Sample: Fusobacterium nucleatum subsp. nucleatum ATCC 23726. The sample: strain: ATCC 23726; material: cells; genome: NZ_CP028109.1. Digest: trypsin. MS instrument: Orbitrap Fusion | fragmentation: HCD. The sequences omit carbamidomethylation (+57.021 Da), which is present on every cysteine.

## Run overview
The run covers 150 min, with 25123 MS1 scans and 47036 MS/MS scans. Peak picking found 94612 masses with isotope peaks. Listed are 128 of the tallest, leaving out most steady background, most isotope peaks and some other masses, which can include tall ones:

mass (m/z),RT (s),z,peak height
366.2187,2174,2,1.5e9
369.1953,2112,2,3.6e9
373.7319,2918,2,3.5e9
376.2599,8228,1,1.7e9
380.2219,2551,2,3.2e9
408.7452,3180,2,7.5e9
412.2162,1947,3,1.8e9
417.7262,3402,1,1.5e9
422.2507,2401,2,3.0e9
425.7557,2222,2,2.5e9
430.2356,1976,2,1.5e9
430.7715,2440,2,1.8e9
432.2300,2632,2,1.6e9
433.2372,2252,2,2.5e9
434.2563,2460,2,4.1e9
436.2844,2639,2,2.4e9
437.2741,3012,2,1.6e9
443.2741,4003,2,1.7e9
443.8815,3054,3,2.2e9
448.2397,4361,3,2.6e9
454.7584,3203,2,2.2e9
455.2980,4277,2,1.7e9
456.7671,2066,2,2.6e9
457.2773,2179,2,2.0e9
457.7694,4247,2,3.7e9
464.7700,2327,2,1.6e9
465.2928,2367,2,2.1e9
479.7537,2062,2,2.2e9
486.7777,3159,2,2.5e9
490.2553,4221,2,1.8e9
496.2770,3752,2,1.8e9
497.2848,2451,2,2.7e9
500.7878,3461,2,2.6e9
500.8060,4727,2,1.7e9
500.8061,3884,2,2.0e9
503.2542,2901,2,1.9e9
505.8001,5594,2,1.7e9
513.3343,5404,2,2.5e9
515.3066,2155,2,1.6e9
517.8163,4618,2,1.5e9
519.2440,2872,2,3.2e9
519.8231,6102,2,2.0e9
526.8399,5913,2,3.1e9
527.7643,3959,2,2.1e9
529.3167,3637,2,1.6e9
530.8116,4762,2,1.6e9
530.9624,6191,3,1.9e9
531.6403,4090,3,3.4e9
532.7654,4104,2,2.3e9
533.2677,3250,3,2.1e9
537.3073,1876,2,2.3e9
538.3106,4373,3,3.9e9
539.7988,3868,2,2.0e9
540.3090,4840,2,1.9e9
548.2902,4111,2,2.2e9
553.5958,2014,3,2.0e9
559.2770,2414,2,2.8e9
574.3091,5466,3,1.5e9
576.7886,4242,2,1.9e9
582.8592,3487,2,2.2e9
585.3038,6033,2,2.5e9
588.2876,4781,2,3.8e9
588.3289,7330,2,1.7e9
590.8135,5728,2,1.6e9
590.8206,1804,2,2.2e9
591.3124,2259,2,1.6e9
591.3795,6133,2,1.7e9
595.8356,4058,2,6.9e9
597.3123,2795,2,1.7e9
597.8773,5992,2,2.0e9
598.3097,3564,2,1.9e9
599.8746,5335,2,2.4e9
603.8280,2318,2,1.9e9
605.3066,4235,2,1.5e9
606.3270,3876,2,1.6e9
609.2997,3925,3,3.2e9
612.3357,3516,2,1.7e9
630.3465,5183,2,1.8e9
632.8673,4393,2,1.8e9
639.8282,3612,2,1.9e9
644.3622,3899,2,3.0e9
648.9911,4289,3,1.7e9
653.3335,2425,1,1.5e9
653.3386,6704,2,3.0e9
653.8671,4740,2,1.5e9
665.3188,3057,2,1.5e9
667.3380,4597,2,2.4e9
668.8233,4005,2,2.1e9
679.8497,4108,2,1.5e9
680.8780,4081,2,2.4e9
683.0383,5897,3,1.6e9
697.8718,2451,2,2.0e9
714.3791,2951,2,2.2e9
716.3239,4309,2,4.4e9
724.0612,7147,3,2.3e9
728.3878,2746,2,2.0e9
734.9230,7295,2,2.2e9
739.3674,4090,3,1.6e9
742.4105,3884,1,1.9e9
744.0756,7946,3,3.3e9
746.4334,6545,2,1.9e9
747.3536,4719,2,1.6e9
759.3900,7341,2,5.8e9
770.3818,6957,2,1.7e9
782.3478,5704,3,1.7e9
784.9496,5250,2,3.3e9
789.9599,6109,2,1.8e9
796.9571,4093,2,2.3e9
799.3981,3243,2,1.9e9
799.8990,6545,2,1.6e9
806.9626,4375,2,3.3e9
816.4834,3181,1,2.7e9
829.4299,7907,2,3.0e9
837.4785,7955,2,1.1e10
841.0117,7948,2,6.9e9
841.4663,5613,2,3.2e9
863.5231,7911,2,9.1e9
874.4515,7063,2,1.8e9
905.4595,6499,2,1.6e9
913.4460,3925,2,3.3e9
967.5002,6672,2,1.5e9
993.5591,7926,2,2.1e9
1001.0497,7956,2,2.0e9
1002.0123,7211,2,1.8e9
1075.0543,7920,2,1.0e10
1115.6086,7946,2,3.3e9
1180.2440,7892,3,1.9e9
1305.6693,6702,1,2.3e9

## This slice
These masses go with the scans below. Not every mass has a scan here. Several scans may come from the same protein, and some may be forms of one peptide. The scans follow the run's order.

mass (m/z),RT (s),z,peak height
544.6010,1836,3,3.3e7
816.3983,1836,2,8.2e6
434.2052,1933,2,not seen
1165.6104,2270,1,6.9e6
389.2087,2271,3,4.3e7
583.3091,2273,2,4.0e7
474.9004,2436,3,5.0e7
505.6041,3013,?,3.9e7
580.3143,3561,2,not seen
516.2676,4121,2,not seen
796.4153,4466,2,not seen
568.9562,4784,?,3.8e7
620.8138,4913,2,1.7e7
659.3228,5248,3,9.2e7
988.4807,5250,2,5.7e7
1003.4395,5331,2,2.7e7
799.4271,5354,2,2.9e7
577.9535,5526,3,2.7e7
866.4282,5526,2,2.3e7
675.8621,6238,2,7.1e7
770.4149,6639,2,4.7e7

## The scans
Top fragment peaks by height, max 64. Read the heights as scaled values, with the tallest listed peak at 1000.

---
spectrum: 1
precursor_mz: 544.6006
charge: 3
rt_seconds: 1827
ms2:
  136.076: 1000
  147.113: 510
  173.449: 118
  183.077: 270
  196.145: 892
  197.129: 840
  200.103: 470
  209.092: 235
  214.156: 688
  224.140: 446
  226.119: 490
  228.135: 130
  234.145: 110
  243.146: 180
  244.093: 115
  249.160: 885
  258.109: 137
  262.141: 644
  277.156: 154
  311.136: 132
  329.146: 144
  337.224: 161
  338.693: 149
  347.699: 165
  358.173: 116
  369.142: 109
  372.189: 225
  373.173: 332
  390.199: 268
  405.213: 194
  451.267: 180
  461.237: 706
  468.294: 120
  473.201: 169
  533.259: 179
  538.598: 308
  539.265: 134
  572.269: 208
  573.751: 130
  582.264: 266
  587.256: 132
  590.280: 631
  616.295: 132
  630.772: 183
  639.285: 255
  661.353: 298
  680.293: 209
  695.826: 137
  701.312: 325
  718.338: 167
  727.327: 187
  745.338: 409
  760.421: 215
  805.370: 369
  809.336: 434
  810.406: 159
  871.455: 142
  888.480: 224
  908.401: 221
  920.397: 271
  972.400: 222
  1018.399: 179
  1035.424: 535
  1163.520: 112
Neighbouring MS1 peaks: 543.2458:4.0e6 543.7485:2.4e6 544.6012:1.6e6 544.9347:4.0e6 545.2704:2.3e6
Peak identities:
* 147.113 = y1 +K
* 262.141 = y2 +D
* 390.199 = y3 +Q
* 461.237 = y4 +A
* 590.280 = y5 +E
* 718.338 = y6 +Q
* 805.370 = y7 +S
* 920.397 = y8 +D
* 1035.424 = y9 +D
* 1163.520 = y10 +K
* 582.264 = y10++
* 639.285 = y11++ +N
* 695.826 = y12++ +I
* 372.189 = y3-H2O
* 373.173 = y3-NH3
* 572.269 = y5-H2O
* 701.312 = y6-NH3
* 1018.399 = y9-NH3
* 573.751 = y10-NH3++
* 630.772 = y11-NH3++
* 224.140 = b2-H2O
* 337.224 = b3-H2O
* 451.267 = b4-H2O
* 347.699 = b6-H2O++
* 810.406 = b7-NH3
* 405.213 = b7-H2O++
* 214.156 = a2
* 538.598 = precursor-H2O+++
* 200.103 = int AQ
* 228.135 = int IN
* 243.146 = int NK
* 244.093 = int QD
* 258.109 = int QE
* 311.136 = int QEA-H2O
* 329.146 = int QEA
* 358.173 = int NKD
* 473.201 = int NKDD
Hits: {"QIINKDDSQEAQDK": "99%"}
Protein: Tetratricopeptide repeat protein (HMPREF0397_0477, D5RB92)
Likely co-fragmented peptide: LYEM(+15.99)EQEK, charge 2, m/z 543.24; its peaks: b2 277.156, y4 533.259, y5 680.293, y6 809.336, y7 972.400

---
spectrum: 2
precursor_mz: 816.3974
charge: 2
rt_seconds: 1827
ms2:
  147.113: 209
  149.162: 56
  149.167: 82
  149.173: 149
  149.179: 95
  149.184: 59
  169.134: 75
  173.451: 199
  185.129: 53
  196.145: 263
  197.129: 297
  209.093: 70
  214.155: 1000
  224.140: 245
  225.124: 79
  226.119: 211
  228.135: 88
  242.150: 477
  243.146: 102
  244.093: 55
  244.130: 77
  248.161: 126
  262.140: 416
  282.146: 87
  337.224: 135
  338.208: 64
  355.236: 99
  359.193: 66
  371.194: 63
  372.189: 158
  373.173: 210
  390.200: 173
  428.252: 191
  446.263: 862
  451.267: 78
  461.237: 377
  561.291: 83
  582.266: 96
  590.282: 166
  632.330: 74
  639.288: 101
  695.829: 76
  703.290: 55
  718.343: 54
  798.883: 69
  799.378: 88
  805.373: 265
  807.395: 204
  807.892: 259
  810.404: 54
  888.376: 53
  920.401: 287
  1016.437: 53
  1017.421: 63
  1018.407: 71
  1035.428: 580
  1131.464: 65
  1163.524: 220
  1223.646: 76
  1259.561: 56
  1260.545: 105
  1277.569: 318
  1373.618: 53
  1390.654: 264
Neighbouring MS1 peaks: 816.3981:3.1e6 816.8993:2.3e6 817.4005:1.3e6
The same neutral mass as scan 1, at another charge and at about the same time. Recurring here: that scan's y6, y7, y8, y9, y10, y10++, y11++ and y12++.
Peak identities:
* 147.113 = y1 +K
* 262.140 = y2 +D
* 390.200 = y3 +Q
* 461.237 = y4 +A
* 590.282 = y5 +E
* 718.343 = y6 +Q
* 805.373 = y7 +S
* 920.401 = y8 +D
* 1035.428 = y9 +D
* 1163.524 = y10 +K
* 582.266 = y10++
* 1277.569 = y11 +N
* 639.288 = y11++
* 1390.654 = y12 +I
* 695.829 = y12++
* 242.150 = b2 +QI
* 355.236 = b3 +I
* 244.130 = y2-H2O
* 372.189 = y3-H2O
* 373.173 = y3-NH3
* 1017.421 = y9-H2O
* 1018.407 = y9-NH3
* 1259.561 = y11-H2O
* 1260.545 = y11-NH3
* 1373.618 = y12-NH3
* 224.140 = b2-H2O
* 225.124 = b2-NH3
* 337.224 = b3-H2O
* 338.208 = b3-NH3
* 451.267 = b4-H2O
* 810.404 = b7-NH3
* 214.155 = a2
* 807.395 = precursor-H2O++
* 807.892 = precursor-NH3++
* 228.135 = int IN
* 243.146 = int NK
* 244.093 = int QD
Hits: {"QIINKDDSQEAQDK": "99%"}
Protein: Tetratricopeptide repeat protein (HMPREF0397_0477, D5RB92)

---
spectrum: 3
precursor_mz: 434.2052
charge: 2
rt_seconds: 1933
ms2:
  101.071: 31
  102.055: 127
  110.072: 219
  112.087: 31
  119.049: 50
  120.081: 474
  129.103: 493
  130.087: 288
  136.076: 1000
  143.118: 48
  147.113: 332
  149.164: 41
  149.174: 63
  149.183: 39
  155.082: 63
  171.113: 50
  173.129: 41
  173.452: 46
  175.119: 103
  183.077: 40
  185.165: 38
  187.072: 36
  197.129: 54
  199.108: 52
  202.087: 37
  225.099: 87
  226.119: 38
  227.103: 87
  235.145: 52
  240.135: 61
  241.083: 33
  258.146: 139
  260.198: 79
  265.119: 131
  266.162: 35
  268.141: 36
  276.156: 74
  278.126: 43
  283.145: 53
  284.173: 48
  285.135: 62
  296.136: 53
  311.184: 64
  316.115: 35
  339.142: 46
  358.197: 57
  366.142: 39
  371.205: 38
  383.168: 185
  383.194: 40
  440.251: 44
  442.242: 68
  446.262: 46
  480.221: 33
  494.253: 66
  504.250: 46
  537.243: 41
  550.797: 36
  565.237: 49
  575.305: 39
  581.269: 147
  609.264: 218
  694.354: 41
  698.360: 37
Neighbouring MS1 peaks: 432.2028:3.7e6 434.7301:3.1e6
Peak identities:
* 147.113 = y1 +K
* 276.156 = y2 +E
* 446.262 = y4 +AV
* 575.305 = y5 +E
* 129.103 = y1-H2O
* 130.087 = y1-NH3
* 258.146 = y2-H2O
* 358.197 = y3-NH3
* 265.119 = a2
* 102.055 = imm. E
* 136.076 = imm. Y
Hits: {"YEEAVEK": "30%", "YEEGIEK": "25%"}
More than one sequence is compatible with the scan.
Protein: Tetratricopeptide repeat protein (HMPREF0397_0477, D5RB92), if the peptide is right

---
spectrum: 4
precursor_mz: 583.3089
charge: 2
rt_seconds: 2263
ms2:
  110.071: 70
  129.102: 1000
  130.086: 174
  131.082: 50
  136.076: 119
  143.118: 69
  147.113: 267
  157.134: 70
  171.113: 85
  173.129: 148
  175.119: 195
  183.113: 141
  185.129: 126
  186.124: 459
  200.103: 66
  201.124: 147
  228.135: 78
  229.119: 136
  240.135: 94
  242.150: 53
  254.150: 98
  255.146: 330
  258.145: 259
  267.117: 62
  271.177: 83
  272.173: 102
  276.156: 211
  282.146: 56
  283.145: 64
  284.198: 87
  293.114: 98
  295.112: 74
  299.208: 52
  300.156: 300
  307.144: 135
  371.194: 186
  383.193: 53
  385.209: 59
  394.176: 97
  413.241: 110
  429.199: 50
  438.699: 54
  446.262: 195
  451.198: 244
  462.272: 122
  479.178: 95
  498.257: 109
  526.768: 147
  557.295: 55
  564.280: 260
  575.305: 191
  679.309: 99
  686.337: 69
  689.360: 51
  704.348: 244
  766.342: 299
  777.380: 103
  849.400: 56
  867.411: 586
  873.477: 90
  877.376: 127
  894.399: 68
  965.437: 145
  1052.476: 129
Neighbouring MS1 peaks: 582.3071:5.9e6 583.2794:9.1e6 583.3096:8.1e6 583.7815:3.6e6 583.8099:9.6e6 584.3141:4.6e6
Peak identities:
* 147.113 = y1 +K
* 276.156 = y2 +E
* 446.262 = y4 +GI
* 575.305 = y5 +E
* 704.348 = y6 +E
* 867.411 = y7 +Y
* 498.257 = y8++ +K
* 526.768 = y9++ +G
* 171.113 = b2 +LG
* 299.208 = b3 +K
* 462.272 = b4 +Y
* 777.380 = b7 +EEG
* 129.102 = y1-H2O
* 130.086 = y1-NH3
* 258.145 = y2-H2O
* 557.295 = y5-H2O
* 686.337 = y6-H2O
* 849.400 = y7-H2O
* 143.118 = a2
* 282.146 = int EGI-H2O
* 300.156 = int EGI
* 429.199 = int EEGI
* 479.178 = int YEEG
* 136.076 = imm. Y
Hits: {"LGKYEEGIEK": "95%"}
Protein: Tetratricopeptide repeat protein (HMPREF0397_0477, D5RB92)
Likely co-fragmented peptide: ISAQSDLGSCK, charge 2, m/z 583.28; its peaks: b2 201.124, y2 307.144, y3 394.176, y4 451.198, y5 564.280, y6 679.309, y7 766.342, y8 894.399, y9 965.437, y10 1052.476

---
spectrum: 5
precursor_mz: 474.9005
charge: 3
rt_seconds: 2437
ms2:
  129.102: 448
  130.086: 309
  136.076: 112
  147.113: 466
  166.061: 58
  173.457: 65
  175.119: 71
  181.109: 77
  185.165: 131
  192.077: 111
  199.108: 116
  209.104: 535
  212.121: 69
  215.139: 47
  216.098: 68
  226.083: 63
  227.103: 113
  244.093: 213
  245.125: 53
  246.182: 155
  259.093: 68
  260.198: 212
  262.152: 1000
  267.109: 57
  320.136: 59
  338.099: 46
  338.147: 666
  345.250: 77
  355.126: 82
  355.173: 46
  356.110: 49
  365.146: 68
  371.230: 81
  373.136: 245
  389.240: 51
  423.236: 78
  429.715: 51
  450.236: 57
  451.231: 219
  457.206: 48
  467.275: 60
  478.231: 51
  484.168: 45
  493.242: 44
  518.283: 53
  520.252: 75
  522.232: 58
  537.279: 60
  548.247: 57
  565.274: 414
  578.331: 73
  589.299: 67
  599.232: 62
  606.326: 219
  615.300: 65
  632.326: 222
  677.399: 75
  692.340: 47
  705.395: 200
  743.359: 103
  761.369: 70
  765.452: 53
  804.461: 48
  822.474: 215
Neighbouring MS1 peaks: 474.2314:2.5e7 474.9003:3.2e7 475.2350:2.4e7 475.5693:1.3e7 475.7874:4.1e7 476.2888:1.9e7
Peak identities:
* 147.113 = y1 +K
* 260.198 = y2 +I
* 389.240 = y3 +E
* 518.283 = y4 +E
* 632.326 = y5 +N
* 761.369 = y6 +E
* 429.715 = y7++ +P
* 209.104 = b2 +AH
* 338.147 = b3 +E
* 451.231 = b4 +I
* 565.274 = b5 +N
* 129.102 = y1-H2O
* 130.086 = y1-NH3
* 371.230 = y3-H2O
* 615.300 = y5-NH3
* 743.359 = y6-H2O
* 320.136 = b3-H2O
* 548.247 = b5-NH3
* 181.109 = a2
* 423.236 = a4
* 537.279 = a5
* 199.108 = int PE-CO
* 216.098 = int EN-CO
* 226.083 = int EN-H2O
* 227.103 = int PE
* 244.093 = int EN
* 259.093 = int EE
* 267.109 = int HE
* 355.126 = int ENE-H2O
* 373.136 = int ENE
* 599.232 = int PENEE
Hits: {"AHEINPENEEIK": "99%"}
Protein: Tetratricopeptide repeat protein (HMPREF0397_0477, D5RB92)
Likely co-fragmented peptide: KGSYGIVVK, charge 2, m/z 475.79; its peaks: y2 246.182, y3 345.250, b5 493.242, b6 606.326, b7 705.395, y7 765.452, b8 804.461, y8 822.474

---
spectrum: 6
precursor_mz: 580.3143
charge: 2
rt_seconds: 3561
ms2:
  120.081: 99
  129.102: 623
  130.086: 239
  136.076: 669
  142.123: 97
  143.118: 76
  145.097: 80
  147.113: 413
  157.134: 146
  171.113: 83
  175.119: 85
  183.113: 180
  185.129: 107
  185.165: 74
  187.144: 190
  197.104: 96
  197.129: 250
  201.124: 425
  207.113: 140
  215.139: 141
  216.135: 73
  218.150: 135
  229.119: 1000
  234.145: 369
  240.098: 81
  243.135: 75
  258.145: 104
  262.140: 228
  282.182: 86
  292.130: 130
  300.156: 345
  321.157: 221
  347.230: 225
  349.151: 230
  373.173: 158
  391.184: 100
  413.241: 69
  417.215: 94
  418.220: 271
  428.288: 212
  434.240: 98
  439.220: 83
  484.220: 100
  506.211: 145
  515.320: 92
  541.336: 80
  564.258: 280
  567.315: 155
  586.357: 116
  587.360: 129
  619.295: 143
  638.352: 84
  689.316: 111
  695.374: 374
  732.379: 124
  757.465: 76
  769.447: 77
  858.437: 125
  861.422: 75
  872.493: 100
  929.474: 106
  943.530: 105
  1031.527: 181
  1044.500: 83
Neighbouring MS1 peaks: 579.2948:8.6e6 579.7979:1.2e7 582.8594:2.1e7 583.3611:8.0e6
Peak identities:
* 147.113 = y1 +K
* 262.140 = y2 +D
* 391.184 = y3 +E
* 506.211 = y4 +D
* 619.295 = y5 +L
* 732.379 = y6 +I
* 861.422 = y7 +E
* 1031.527 = y9 +GL
* 541.336 = b5
* 769.447 = b7 +LD
* 129.102 = y1-H2O
* 130.086 = y1-NH3
* 373.173 = y3-H2O
* 282.182 = b3-NH3
Hits: {"KGLEILDEDK": "99%"}
Protein: Tetratricopeptide repeat protein (HMPREF0397_0477, D5RB92)
Likely co-fragmented peptide: IDAYGAGYISK, charge 2, m/z 579.30; its peaks: b2 229.119, y2 234.145, b3 300.156, y3 347.230, y5 567.315, y6 638.352, y7 695.374, y8 858.437, y9 929.474, y10 1044.500

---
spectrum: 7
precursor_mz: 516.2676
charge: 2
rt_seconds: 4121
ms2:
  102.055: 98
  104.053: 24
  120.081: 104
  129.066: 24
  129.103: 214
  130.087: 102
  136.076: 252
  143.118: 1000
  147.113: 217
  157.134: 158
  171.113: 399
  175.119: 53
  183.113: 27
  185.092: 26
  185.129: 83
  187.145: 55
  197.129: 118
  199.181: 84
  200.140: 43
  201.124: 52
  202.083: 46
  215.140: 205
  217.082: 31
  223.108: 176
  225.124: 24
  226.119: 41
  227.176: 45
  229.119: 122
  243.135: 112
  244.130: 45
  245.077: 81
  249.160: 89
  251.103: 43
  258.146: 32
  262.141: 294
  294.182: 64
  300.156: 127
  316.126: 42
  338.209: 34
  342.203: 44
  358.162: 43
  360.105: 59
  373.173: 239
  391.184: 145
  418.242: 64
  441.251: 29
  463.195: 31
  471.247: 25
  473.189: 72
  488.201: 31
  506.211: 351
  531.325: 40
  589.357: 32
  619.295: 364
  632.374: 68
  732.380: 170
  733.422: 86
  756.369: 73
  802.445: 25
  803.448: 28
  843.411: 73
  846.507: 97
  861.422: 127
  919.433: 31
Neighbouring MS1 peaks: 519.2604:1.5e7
Against scan 6, the neutral mass is about 128.09 Da lighter. Shared peaks include scan 6's y1, y2, y3, y4, y5, y6 and y7.
Peak identities:
* 147.113 = y1 +K
* 262.141 = y2 +D
* 391.184 = y3 +E
* 506.211 = y4 +D
* 619.295 = y5 +L
* 732.380 = y6 +I
* 861.422 = y7 +E
* 171.113 = b2 +GL
* 300.156 = b3 +E
* 129.103 = y1-H2O
* 130.087 = y1-NH3
* 244.130 = y2-H2O
* 373.173 = y3-H2O
* 488.201 = y4-H2O
* 843.411 = y7-H2O
* 143.118 = a2
* 199.181 = int IL-CO
* 201.124 = int LD-CO
* 215.140 = int LE-CO
* 217.082 = int DE-CO
* 225.124 = int LE-H2O
* 227.176 = int IL
* 229.119 = int LD
* 243.135 = int LE
* 245.077 = int DE
* 342.203 = int ILD
* 358.162 = int LDE
* 360.105 = int DED
* 471.247 = int EILD
* 473.189 = int LDED
* 102.055 = imm. E
Hits: {"GLEILDEDK": "99%"}
Protein: Tetratricopeptide repeat protein (HMPREF0397_0477, D5RB92)
Likely co-fragmented peptide: AILTTIGVSR, charge 2, m/z 515.82; its peaks: y1 175.119, b2 185.129, y4 418.242, y5 531.325, y6 632.374, y7 733.422, y8 846.507

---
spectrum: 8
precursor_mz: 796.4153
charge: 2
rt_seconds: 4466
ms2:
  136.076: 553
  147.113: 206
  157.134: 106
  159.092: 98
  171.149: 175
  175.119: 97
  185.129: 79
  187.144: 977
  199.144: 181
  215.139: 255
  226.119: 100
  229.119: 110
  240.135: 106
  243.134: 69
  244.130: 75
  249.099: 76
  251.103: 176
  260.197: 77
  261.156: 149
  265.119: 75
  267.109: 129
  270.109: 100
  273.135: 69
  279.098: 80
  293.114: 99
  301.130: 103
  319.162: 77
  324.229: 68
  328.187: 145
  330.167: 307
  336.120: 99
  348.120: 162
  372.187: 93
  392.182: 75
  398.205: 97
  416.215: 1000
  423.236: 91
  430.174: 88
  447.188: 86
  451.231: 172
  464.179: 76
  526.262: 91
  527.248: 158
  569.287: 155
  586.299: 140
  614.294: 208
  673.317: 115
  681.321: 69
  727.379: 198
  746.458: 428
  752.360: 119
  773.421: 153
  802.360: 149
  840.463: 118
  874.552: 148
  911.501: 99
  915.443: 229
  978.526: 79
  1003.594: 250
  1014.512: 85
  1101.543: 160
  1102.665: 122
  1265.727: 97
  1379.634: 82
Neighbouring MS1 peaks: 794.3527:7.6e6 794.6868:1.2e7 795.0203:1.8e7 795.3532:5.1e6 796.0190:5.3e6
Peak identities:
* 147.113 = y1 +K
* 261.156 = y2 +N
* 681.321 = y5 +YEQ
* 752.360 = y6 +A
* 978.526 = y8 +LI
* 185.129 = b2 +AL
* 451.231 = b4 +EH
* 614.294 = b5 +Y
* 727.379 = b6 +L
* 840.463 = b7 +I
* 911.501 = b8 +A
* 244.130 = y2-NH3
* 372.187 = y3-NH3
* 157.134 = a2
* 423.236 = a4
* 586.299 = a5
* 430.174 = int EHY
* 136.076 = imm. Y
Hits: {"ALEHYLIAYEQNK": "90%"}
Protein: Tetratricopeptide repeat protein (HMPREF0397_0477, D5RB92)
Likely co-fragmented peptide: TIDYSVLEEQPGDK, charge 2, m/z 797.39; its peaks: b2 215.139, y3 319.162, b3 330.167, y4 416.215, y6 673.317, y7 802.360, y8 915.443, y9 1014.512, y10 1101.543, y12 1379.634

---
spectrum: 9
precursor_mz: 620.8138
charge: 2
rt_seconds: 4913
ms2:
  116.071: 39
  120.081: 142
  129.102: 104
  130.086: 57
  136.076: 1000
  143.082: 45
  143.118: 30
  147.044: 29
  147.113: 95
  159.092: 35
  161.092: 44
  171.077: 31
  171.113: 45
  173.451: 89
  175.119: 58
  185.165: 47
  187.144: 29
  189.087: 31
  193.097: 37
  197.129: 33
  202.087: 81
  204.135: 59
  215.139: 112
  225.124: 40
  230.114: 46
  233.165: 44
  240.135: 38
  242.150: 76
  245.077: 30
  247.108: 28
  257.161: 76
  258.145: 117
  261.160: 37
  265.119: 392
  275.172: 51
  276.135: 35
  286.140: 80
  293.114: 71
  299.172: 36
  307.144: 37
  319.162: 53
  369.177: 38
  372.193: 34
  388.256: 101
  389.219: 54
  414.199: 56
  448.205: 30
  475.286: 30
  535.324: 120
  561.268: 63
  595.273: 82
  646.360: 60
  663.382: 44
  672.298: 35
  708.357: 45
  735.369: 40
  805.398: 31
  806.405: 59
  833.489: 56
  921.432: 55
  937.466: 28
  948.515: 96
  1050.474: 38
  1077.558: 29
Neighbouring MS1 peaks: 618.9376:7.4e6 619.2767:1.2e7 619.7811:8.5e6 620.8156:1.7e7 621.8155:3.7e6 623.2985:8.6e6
Peak identities:
* 147.113 = y1 +K
* 275.172 = y2 +Q
* 388.256 = y3 +L
* 535.324 = y4 +F
* 663.382 = y5 +Q
* 833.489 = y7 +GL
* 948.515 = y8 +D
* 1077.558 = y9 +E
* 293.114 = b2 +YE
* 129.102 = y1-H2O
* 130.086 = y1-NH3
* 257.161 = y2-H2O
* 258.145 = y2-NH3
* 646.360 = y5-NH3
* 265.119 = a2
* 233.165 = int FL-CO
* 242.150 = int LQ
* 245.077 = int ED
* 261.160 = int FL
* 276.135 = int QF
* 286.140 = int DGL
* 299.172 = int GLQ
* 389.219 = int LQF
* 414.199 = int DGLQ
* 120.081 = imm. F
* 136.076 = imm. Y
Hits: {"YEDGLQFLQK": "99%"}
Protein: Tetratricopeptide repeat protein (HMPREF0397_0477, D5RB92)
Likely co-fragmented peptide: IGMTQIFEDGK, charge 2, m/z 619.81; its peaks: b2 171.113, y2 204.135, y3 319.162, y4 448.205, y5 595.273, y6 708.357, y8 937.466

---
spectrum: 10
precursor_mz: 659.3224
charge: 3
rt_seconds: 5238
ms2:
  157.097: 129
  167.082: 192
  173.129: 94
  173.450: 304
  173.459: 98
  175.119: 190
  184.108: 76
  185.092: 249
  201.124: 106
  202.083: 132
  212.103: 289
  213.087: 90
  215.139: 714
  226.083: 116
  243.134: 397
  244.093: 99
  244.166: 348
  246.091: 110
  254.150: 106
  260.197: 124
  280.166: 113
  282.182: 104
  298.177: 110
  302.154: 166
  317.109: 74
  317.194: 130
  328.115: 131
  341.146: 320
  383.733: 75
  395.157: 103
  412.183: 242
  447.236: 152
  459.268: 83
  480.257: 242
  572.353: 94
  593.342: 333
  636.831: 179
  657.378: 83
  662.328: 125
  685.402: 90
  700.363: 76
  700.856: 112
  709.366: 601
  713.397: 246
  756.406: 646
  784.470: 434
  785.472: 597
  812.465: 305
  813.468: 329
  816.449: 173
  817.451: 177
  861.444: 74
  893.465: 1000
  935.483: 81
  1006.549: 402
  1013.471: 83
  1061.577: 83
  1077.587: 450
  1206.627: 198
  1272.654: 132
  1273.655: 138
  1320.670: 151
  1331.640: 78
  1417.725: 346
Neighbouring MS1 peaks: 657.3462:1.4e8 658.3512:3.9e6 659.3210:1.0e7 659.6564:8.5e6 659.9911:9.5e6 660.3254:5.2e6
Peak identities:
* 175.119 = y1 +R
* 317.194 = y3 +AA
* 480.257 = y4 +Y
* 593.342 = y5 +L
* 756.406 = y6 +Y
* 893.465 = y7 +H
* 447.236 = y7++
* 1006.549 = y8 +L
* 1077.587 = y9 +A
* 1206.627 = y10 +E
* 1320.670 = y11 +N
* 1417.725 = y12 +P
* 709.366 = y12++
* 243.134 = b2 +IE
* 700.363 = y12-H2O++
* 700.856 = y12-NH3++
* 215.139 = a2
* 184.108 = int PN-CO
* 185.092 = int DP-CO
* 202.083 = int NS
* 212.103 = int PN
* 213.087 = int DP
* 226.083 = int EN-H2O
* 244.093 = int EN
* 317.109 = int NSD
* 341.146 = int PNE
* 412.183 = int PNEA
* 662.328 = int PNEALH
Hits: {"IENSDPNEALHYLYAAR": "99%"}
Protein: Tetratricopeptide repeat protein (HMPREF0397_0477, D5RB92)

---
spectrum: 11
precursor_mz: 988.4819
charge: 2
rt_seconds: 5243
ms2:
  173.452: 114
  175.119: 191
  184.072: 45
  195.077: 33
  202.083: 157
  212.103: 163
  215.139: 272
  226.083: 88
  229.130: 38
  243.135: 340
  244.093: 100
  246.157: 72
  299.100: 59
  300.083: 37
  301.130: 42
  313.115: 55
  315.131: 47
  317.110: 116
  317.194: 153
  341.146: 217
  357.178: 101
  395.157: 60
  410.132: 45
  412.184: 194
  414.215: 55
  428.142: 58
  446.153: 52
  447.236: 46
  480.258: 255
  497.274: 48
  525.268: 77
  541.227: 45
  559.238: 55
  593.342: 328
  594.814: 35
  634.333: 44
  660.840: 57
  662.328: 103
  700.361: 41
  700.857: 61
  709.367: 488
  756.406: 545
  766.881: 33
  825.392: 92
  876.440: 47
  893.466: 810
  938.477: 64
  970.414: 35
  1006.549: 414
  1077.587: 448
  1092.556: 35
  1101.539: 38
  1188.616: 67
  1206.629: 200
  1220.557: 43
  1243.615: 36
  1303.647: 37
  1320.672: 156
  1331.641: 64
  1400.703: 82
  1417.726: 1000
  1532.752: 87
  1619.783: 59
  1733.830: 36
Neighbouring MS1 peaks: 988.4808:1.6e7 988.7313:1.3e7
The same neutral mass as scan 10, at another charge and at about the same time. The peaks in common include scan 10's y6, y7, y8, y9, y10, y11, y12 and y12++.
Peak identities:
* 175.119 = y1 +R
* 246.157 = y2 +A
* 317.194 = y3 +A
* 480.258 = y4 +Y
* 593.342 = y5 +L
* 756.406 = y6 +Y
* 893.466 = y7 +H
* 1006.549 = y8 +L
* 1077.587 = y9 +A
* 1206.629 = y10 +E
* 1320.672 = y11 +N
* 660.840 = y11++
* 1417.726 = y12 +P
* 709.367 = y12++
* 1532.752 = y13 +D
* 766.881 = y13++
* 1619.783 = y14 +S
* 1733.830 = y15 +N
* 243.135 = b2 +IE
* 357.178 = b3 +N
* 559.238 = b5 +SD
* 970.414 = b9
* 1220.557 = b11 +LH
* 229.130 = y2-NH3
* 876.440 = y7-NH3
* 1188.616 = y10-H2O
* 594.814 = y10-H2O++
* 1303.647 = y11-NH3
* 1400.703 = y12-NH3
* 700.361 = y12-H2O++
* 700.857 = y12-NH3++
* 541.227 = b5-H2O
* 215.139 = a2
* 184.072 = int NS-H2O
* 202.083 = int NS
* 212.103 = int PN
* 226.083 = int EN-H2O
* 244.093 = int EN
* 299.100 = int NSD-H2O
* 301.130 = int HY
* 315.131 = int NEA
* 317.110 = int NSD
* 341.146 = int PNE
* 412.184 = int PNEA
* 414.215 = int LHY
* 446.153 = int ENSD
* 525.268 = int PNEAL
* 662.328 = int PNEALH
Hits: {"IENSDPNEALHYLYAAR": "99%"}
Protein: Tetratricopeptide repeat protein (HMPREF0397_0477, D5RB92)

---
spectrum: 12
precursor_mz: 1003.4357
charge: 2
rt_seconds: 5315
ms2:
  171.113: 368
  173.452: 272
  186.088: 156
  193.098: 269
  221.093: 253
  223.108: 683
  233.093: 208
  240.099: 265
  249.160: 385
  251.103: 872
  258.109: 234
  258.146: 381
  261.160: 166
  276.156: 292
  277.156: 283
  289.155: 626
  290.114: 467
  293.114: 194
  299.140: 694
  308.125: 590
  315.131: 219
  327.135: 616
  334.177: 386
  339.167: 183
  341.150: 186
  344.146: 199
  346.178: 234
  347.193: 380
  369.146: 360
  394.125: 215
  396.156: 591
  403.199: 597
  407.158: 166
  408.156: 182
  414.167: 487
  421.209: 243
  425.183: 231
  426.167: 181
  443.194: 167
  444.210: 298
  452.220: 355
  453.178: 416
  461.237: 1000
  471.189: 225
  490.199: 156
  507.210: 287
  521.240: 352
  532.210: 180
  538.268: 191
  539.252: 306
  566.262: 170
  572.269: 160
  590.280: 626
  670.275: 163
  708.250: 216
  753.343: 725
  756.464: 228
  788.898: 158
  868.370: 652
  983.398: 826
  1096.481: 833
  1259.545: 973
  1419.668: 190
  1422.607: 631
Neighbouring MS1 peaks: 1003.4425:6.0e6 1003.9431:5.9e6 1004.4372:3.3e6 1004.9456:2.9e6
Peak identities:
* 276.156 = y2 +EK
* 347.193 = y3 +A
* 461.237 = y4 +N
* 590.280 = y5 +E
* 753.343 = y6 +Y
* 868.370 = y7 +D
* 983.398 = y8 +D
* 1096.481 = y9 +L
* 1259.545 = y10 +Y
* 1422.607 = y11 +Y
* 171.113 = b2 +IG
* 334.177 = b3 +Y
* 421.209 = b4 +S
* 258.146 = y2-H2O
* 444.210 = y4-NH3
* 572.269 = y5-H2O
* 403.199 = b4-H2O
* 566.262 = b5-H2O
* 186.088 = int NA
* 193.098 = int GY-CO
* 221.093 = int GY
* 223.108 = int YS-CO
* 233.093 = int YS-H2O
* 249.160 = int YL-CO
* 251.103 = int YS
* 277.156 = int YL
* 290.114 = int GYS-H2O
* 293.114 = int YE
* 299.140 = int YY-CO
* 308.125 = int GYS
* 315.131 = int ENA
* 327.135 = int YY
* 344.146 = int LDD
* 394.125 = int DDY
* 396.156 = int YSY-H2O
* 407.158 = int YEN
* 414.167 = int YSY
* 471.189 = int GYSY
* 490.199 = int YYY
* 507.210 = int YLDD
Hits: {"IGYSYYYLDDYENAEK": "99%"}
Protein: Tetratricopeptide repeat protein (HMPREF0397_0477, D5RB92)

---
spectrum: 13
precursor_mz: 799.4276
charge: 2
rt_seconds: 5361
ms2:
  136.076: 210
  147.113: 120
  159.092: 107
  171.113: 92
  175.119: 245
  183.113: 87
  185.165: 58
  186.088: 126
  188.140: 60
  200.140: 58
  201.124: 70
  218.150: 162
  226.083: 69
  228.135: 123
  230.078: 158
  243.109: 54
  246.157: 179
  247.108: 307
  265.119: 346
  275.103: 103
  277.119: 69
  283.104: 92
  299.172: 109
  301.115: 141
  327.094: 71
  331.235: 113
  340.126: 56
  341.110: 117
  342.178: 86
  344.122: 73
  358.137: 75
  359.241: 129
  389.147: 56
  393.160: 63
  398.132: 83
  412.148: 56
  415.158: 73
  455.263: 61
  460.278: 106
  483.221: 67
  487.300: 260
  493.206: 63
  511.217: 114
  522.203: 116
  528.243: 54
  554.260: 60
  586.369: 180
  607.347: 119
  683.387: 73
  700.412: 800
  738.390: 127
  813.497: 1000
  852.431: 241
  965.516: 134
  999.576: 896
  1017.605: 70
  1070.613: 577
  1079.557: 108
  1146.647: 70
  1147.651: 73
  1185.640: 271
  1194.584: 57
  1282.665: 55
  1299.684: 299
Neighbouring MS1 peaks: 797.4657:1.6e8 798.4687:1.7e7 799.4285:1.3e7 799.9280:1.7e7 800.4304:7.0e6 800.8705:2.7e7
Peak identities:
* 175.119 = y1 +R
* 246.157 = y2 +A
* 359.241 = y3 +I
* 487.300 = y4 +Q
* 586.369 = y5 +V
* 700.412 = y6 +N
* 813.497 = y7 +I
* 999.576 = y8 +W
* 1070.613 = y9 +A
* 1185.640 = y10 +D
* 1299.684 = y11 +N
* 171.113 = b2 +LG
* 299.172 = b3 +Q
* 528.243 = b5 +ND
* 683.387 = y6-NH3
* 1282.665 = y11-NH3
* 511.217 = b5-NH3
* 186.088 = int GQ
* 200.140 = int IN-CO
* 228.135 = int IN
* 230.078 = int ND
* 243.109 = int QN
* 301.115 = int NDA
* 342.178 = int NVQ
* 358.137 = int QND
* 415.158 = int GQND
* 455.263 = int INVQ
* 159.092 = imm. W
Hits: {"LGQNDAWINVQIAR": "99%"}
Protein: Tetratricopeptide repeat protein (HMPREF0397_0477, D5RB92)

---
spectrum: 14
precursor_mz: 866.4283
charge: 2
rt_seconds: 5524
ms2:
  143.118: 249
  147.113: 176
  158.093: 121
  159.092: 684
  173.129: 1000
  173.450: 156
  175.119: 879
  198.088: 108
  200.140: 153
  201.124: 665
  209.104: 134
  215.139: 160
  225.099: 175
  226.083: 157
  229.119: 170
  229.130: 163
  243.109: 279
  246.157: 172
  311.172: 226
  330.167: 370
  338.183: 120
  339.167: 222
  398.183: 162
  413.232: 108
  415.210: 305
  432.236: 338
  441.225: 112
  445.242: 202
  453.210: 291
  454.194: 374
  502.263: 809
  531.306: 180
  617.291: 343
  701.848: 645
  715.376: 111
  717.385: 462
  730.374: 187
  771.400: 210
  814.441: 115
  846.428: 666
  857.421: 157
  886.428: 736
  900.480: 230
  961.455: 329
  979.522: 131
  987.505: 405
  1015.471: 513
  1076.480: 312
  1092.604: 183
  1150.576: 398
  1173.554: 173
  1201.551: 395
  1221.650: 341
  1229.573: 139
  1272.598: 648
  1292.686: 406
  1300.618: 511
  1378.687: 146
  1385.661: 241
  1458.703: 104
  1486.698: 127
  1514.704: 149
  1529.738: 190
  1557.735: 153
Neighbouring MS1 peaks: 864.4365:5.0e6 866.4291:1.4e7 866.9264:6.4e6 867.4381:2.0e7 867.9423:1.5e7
Peak identities:
* 175.119 = y1 +R
* 246.157 = y2 +A
* 432.236 = y3 +W
* 531.306 = y4 +V
* 717.385 = y5 +W
* 846.428 = y6 +E
* 961.455 = y7 +D
* 1076.480 = y8 +D
* 701.848 = y11++ +LGR
* 201.124 = b2 +SI
* 330.167 = b3 +E
* 771.400 = b7
* 886.428 = b8 +D
* 1015.471 = b9 +E
* 1201.551 = b10 +W
* 1300.618 = b11 +V
* 1486.698 = b12 +W
* 1557.735 = b13 +A
* 158.093 = y1-NH3
* 229.130 = y2-NH3
* 415.210 = y3-NH3
* 1385.661 = y11-NH3
* 1514.704 = y12-NH3
* 173.129 = a2
* 1173.554 = a10
* 1458.703 = a12
* 1529.738 = a13
* 857.421 = precursor-H2O++
* 159.092 = imm. W
Hits: {"SIELGRDDEWVWAR": "99%"}
Protein: Tetratricopeptide repeat protein (HMPREF0397_0477, D5RB92)

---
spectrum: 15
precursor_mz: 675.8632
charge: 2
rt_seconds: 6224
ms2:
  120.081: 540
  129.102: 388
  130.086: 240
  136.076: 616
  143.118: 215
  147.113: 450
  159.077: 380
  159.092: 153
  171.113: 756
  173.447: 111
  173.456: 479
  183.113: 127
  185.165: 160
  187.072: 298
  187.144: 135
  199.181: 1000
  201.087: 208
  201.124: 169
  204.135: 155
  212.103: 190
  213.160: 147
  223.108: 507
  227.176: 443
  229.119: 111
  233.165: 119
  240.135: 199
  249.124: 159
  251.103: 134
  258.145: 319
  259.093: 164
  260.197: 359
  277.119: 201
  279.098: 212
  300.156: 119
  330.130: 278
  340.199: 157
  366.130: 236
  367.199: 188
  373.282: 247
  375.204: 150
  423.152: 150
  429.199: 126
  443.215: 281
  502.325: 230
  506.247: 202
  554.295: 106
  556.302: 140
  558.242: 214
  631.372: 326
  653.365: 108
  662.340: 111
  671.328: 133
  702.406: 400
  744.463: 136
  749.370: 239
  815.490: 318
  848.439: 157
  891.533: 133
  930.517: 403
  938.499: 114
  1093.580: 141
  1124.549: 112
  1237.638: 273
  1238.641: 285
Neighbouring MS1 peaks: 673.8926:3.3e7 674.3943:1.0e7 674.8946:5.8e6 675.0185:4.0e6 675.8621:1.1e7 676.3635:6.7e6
Peak identities:
* 147.113 = y1 +K
* 260.197 = y2 +L
* 373.282 = y3 +L
* 502.325 = y4 +E
* 631.372 = y5 +E
* 702.406 = y6 +A
* 815.490 = y7 +L
* 930.517 = y8 +D
* 1093.580 = y9 +Y
* 1237.638 = y11 +GS
* 171.113 = b2 +IG
* 258.145 = b3 +S
* 129.102 = y1-H2O
* 130.086 = y1-NH3
* 240.135 = b3-H2O
* 143.118 = a2
* 300.156 = int DLA
* 330.130 = int AEE
* 366.130 = int SYD
* 423.152 = int GSYD
* 429.199 = int DLAE
* 443.215 = int LAEE
* 136.076 = imm. Y
* 1238.641 = y11 iso1
Hits: {"IGSYDLAEELLK": "99%"}
Protein: Tetratricopeptide repeat protein (HMPREF0397_0477, D5RB92)

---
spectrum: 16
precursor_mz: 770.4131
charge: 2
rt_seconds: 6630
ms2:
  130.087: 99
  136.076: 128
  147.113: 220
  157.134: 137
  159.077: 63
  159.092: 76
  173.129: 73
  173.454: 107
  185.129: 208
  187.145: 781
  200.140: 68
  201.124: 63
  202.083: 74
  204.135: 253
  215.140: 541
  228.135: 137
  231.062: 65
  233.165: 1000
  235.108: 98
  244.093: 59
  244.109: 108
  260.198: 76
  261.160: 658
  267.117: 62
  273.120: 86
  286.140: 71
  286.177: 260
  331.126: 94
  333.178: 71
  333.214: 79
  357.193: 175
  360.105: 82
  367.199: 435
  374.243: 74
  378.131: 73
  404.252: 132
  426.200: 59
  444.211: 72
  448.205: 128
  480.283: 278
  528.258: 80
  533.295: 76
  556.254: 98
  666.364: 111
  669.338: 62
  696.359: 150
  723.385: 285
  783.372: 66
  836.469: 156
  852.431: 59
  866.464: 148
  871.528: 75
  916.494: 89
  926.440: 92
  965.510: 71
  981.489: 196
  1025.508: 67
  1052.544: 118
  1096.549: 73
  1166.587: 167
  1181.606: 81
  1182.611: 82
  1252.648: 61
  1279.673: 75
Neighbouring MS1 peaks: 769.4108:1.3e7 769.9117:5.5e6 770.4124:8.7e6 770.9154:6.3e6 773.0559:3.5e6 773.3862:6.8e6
Peak identities:
* 147.113 = y1 +K
* 204.135 = y2 +G
* 367.199 = y3 +Y
* 480.283 = y4 +L
* 666.364 = y5 +W
* 723.385 = y6 +G
* 836.469 = y7 +I
* 965.510 = y8 +E
* 1052.544 = y9 +S
* 1166.587 = y10 +N
* 1279.673 = y11 +I
* 261.160 = b2 +IF
* 374.243 = b3 +I
* 130.087 = y1-NH3
* 233.165 = a2
* 200.140 = int IN-CO
* 202.083 = int NS
* 228.135 = int IN
* 244.109 = int GW
* 331.126 = int NSE
* 357.193 = int IGW
* 444.211 = int INSE
* 136.076 = imm. Y
* 159.092 = imm. W
Hits: {"IFINSEIGWLYGK": "99%"}
Protein: Tetratricopeptide repeat protein (HMPREF0397_0477, D5RB92)
Likely co-fragmented peptide: TLAASIDGIYEASVK, charge 2, m/z 769.41; its peaks: b2 215.140, b3 286.177, y3 333.214, y4 404.252, y5 533.295, y6 696.359, y8 866.464, y9 981.489, y11 1181.606, y12 1252.648

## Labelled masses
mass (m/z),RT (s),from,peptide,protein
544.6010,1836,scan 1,QIINKDDSQEAQDK,Tetratricopeptide repeat protein (D5RB92)
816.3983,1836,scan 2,QIINKDDSQEAQDK,Tetratricopeptide repeat protein (D5RB92)
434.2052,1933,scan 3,YEEAVEK (only a guess),"Tetratricopeptide repeat protein (D5RB92), if the peptide is right"
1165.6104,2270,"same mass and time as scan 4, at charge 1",LGKYEEGIEK,Tetratricopeptide repeat protein (D5RB92)
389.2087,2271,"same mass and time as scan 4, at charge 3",LGKYEEGIEK,Tetratricopeptide repeat protein (D5RB92)
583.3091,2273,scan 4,LGKYEEGIEK,Tetratricopeptide repeat protein (D5RB92)
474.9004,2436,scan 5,AHEINPENEEIK,Tetratricopeptide repeat protein (D5RB92)
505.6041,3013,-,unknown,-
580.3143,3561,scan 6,KGLEILDEDK,Tetratricopeptide repeat protein (D5RB92)
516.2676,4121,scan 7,GLEILDEDK,Tetratricopeptide repeat protein (D5RB92)
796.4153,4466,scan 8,ALEHYLIAYEQNK,Tetratricopeptide repeat protein (D5RB92)
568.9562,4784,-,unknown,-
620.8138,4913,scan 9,YEDGLQFLQK,Tetratricopeptide repeat protein (D5RB92)
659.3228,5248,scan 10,IENSDPNEALHYLYAAR,Tetratricopeptide repeat protein (D5RB92)
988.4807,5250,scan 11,IENSDPNEALHYLYAAR,Tetratricopeptide repeat protein (D5RB92)
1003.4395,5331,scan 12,IGYSYYYLDDYENAEK,Tetratricopeptide repeat protein (D5RB92)
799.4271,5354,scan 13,LGQNDAWINVQIAR,Tetratricopeptide repeat protein (D5RB92)
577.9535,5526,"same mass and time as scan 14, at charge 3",SIELGRDDEWVWAR,Tetratricopeptide repeat protein (D5RB92)
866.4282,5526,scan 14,SIELGRDDEWVWAR,Tetratricopeptide repeat protein (D5RB92)
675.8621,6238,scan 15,IGSYDLAEELLK,Tetratricopeptide repeat protein (D5RB92)
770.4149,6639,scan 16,IFINSEIGWLYGK,Tetratricopeptide repeat protein (D5RB92)

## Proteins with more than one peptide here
- Scans 1, 2, 4, 5, 6, 7, 8, 9, 10, 11, 12, 13, 14, 15 and 16: 13 peptides of Tetratricopeptide repeat protein (HMPREF0397_0477, D5RB92). These scans cover residues 75-90, 95-106, 119-132, 164-175, 351-364, 514-526, 545-554, 576-585, 588-597, 606-635 and 670-683 of its 813 residues. Scan 3 may belong here too.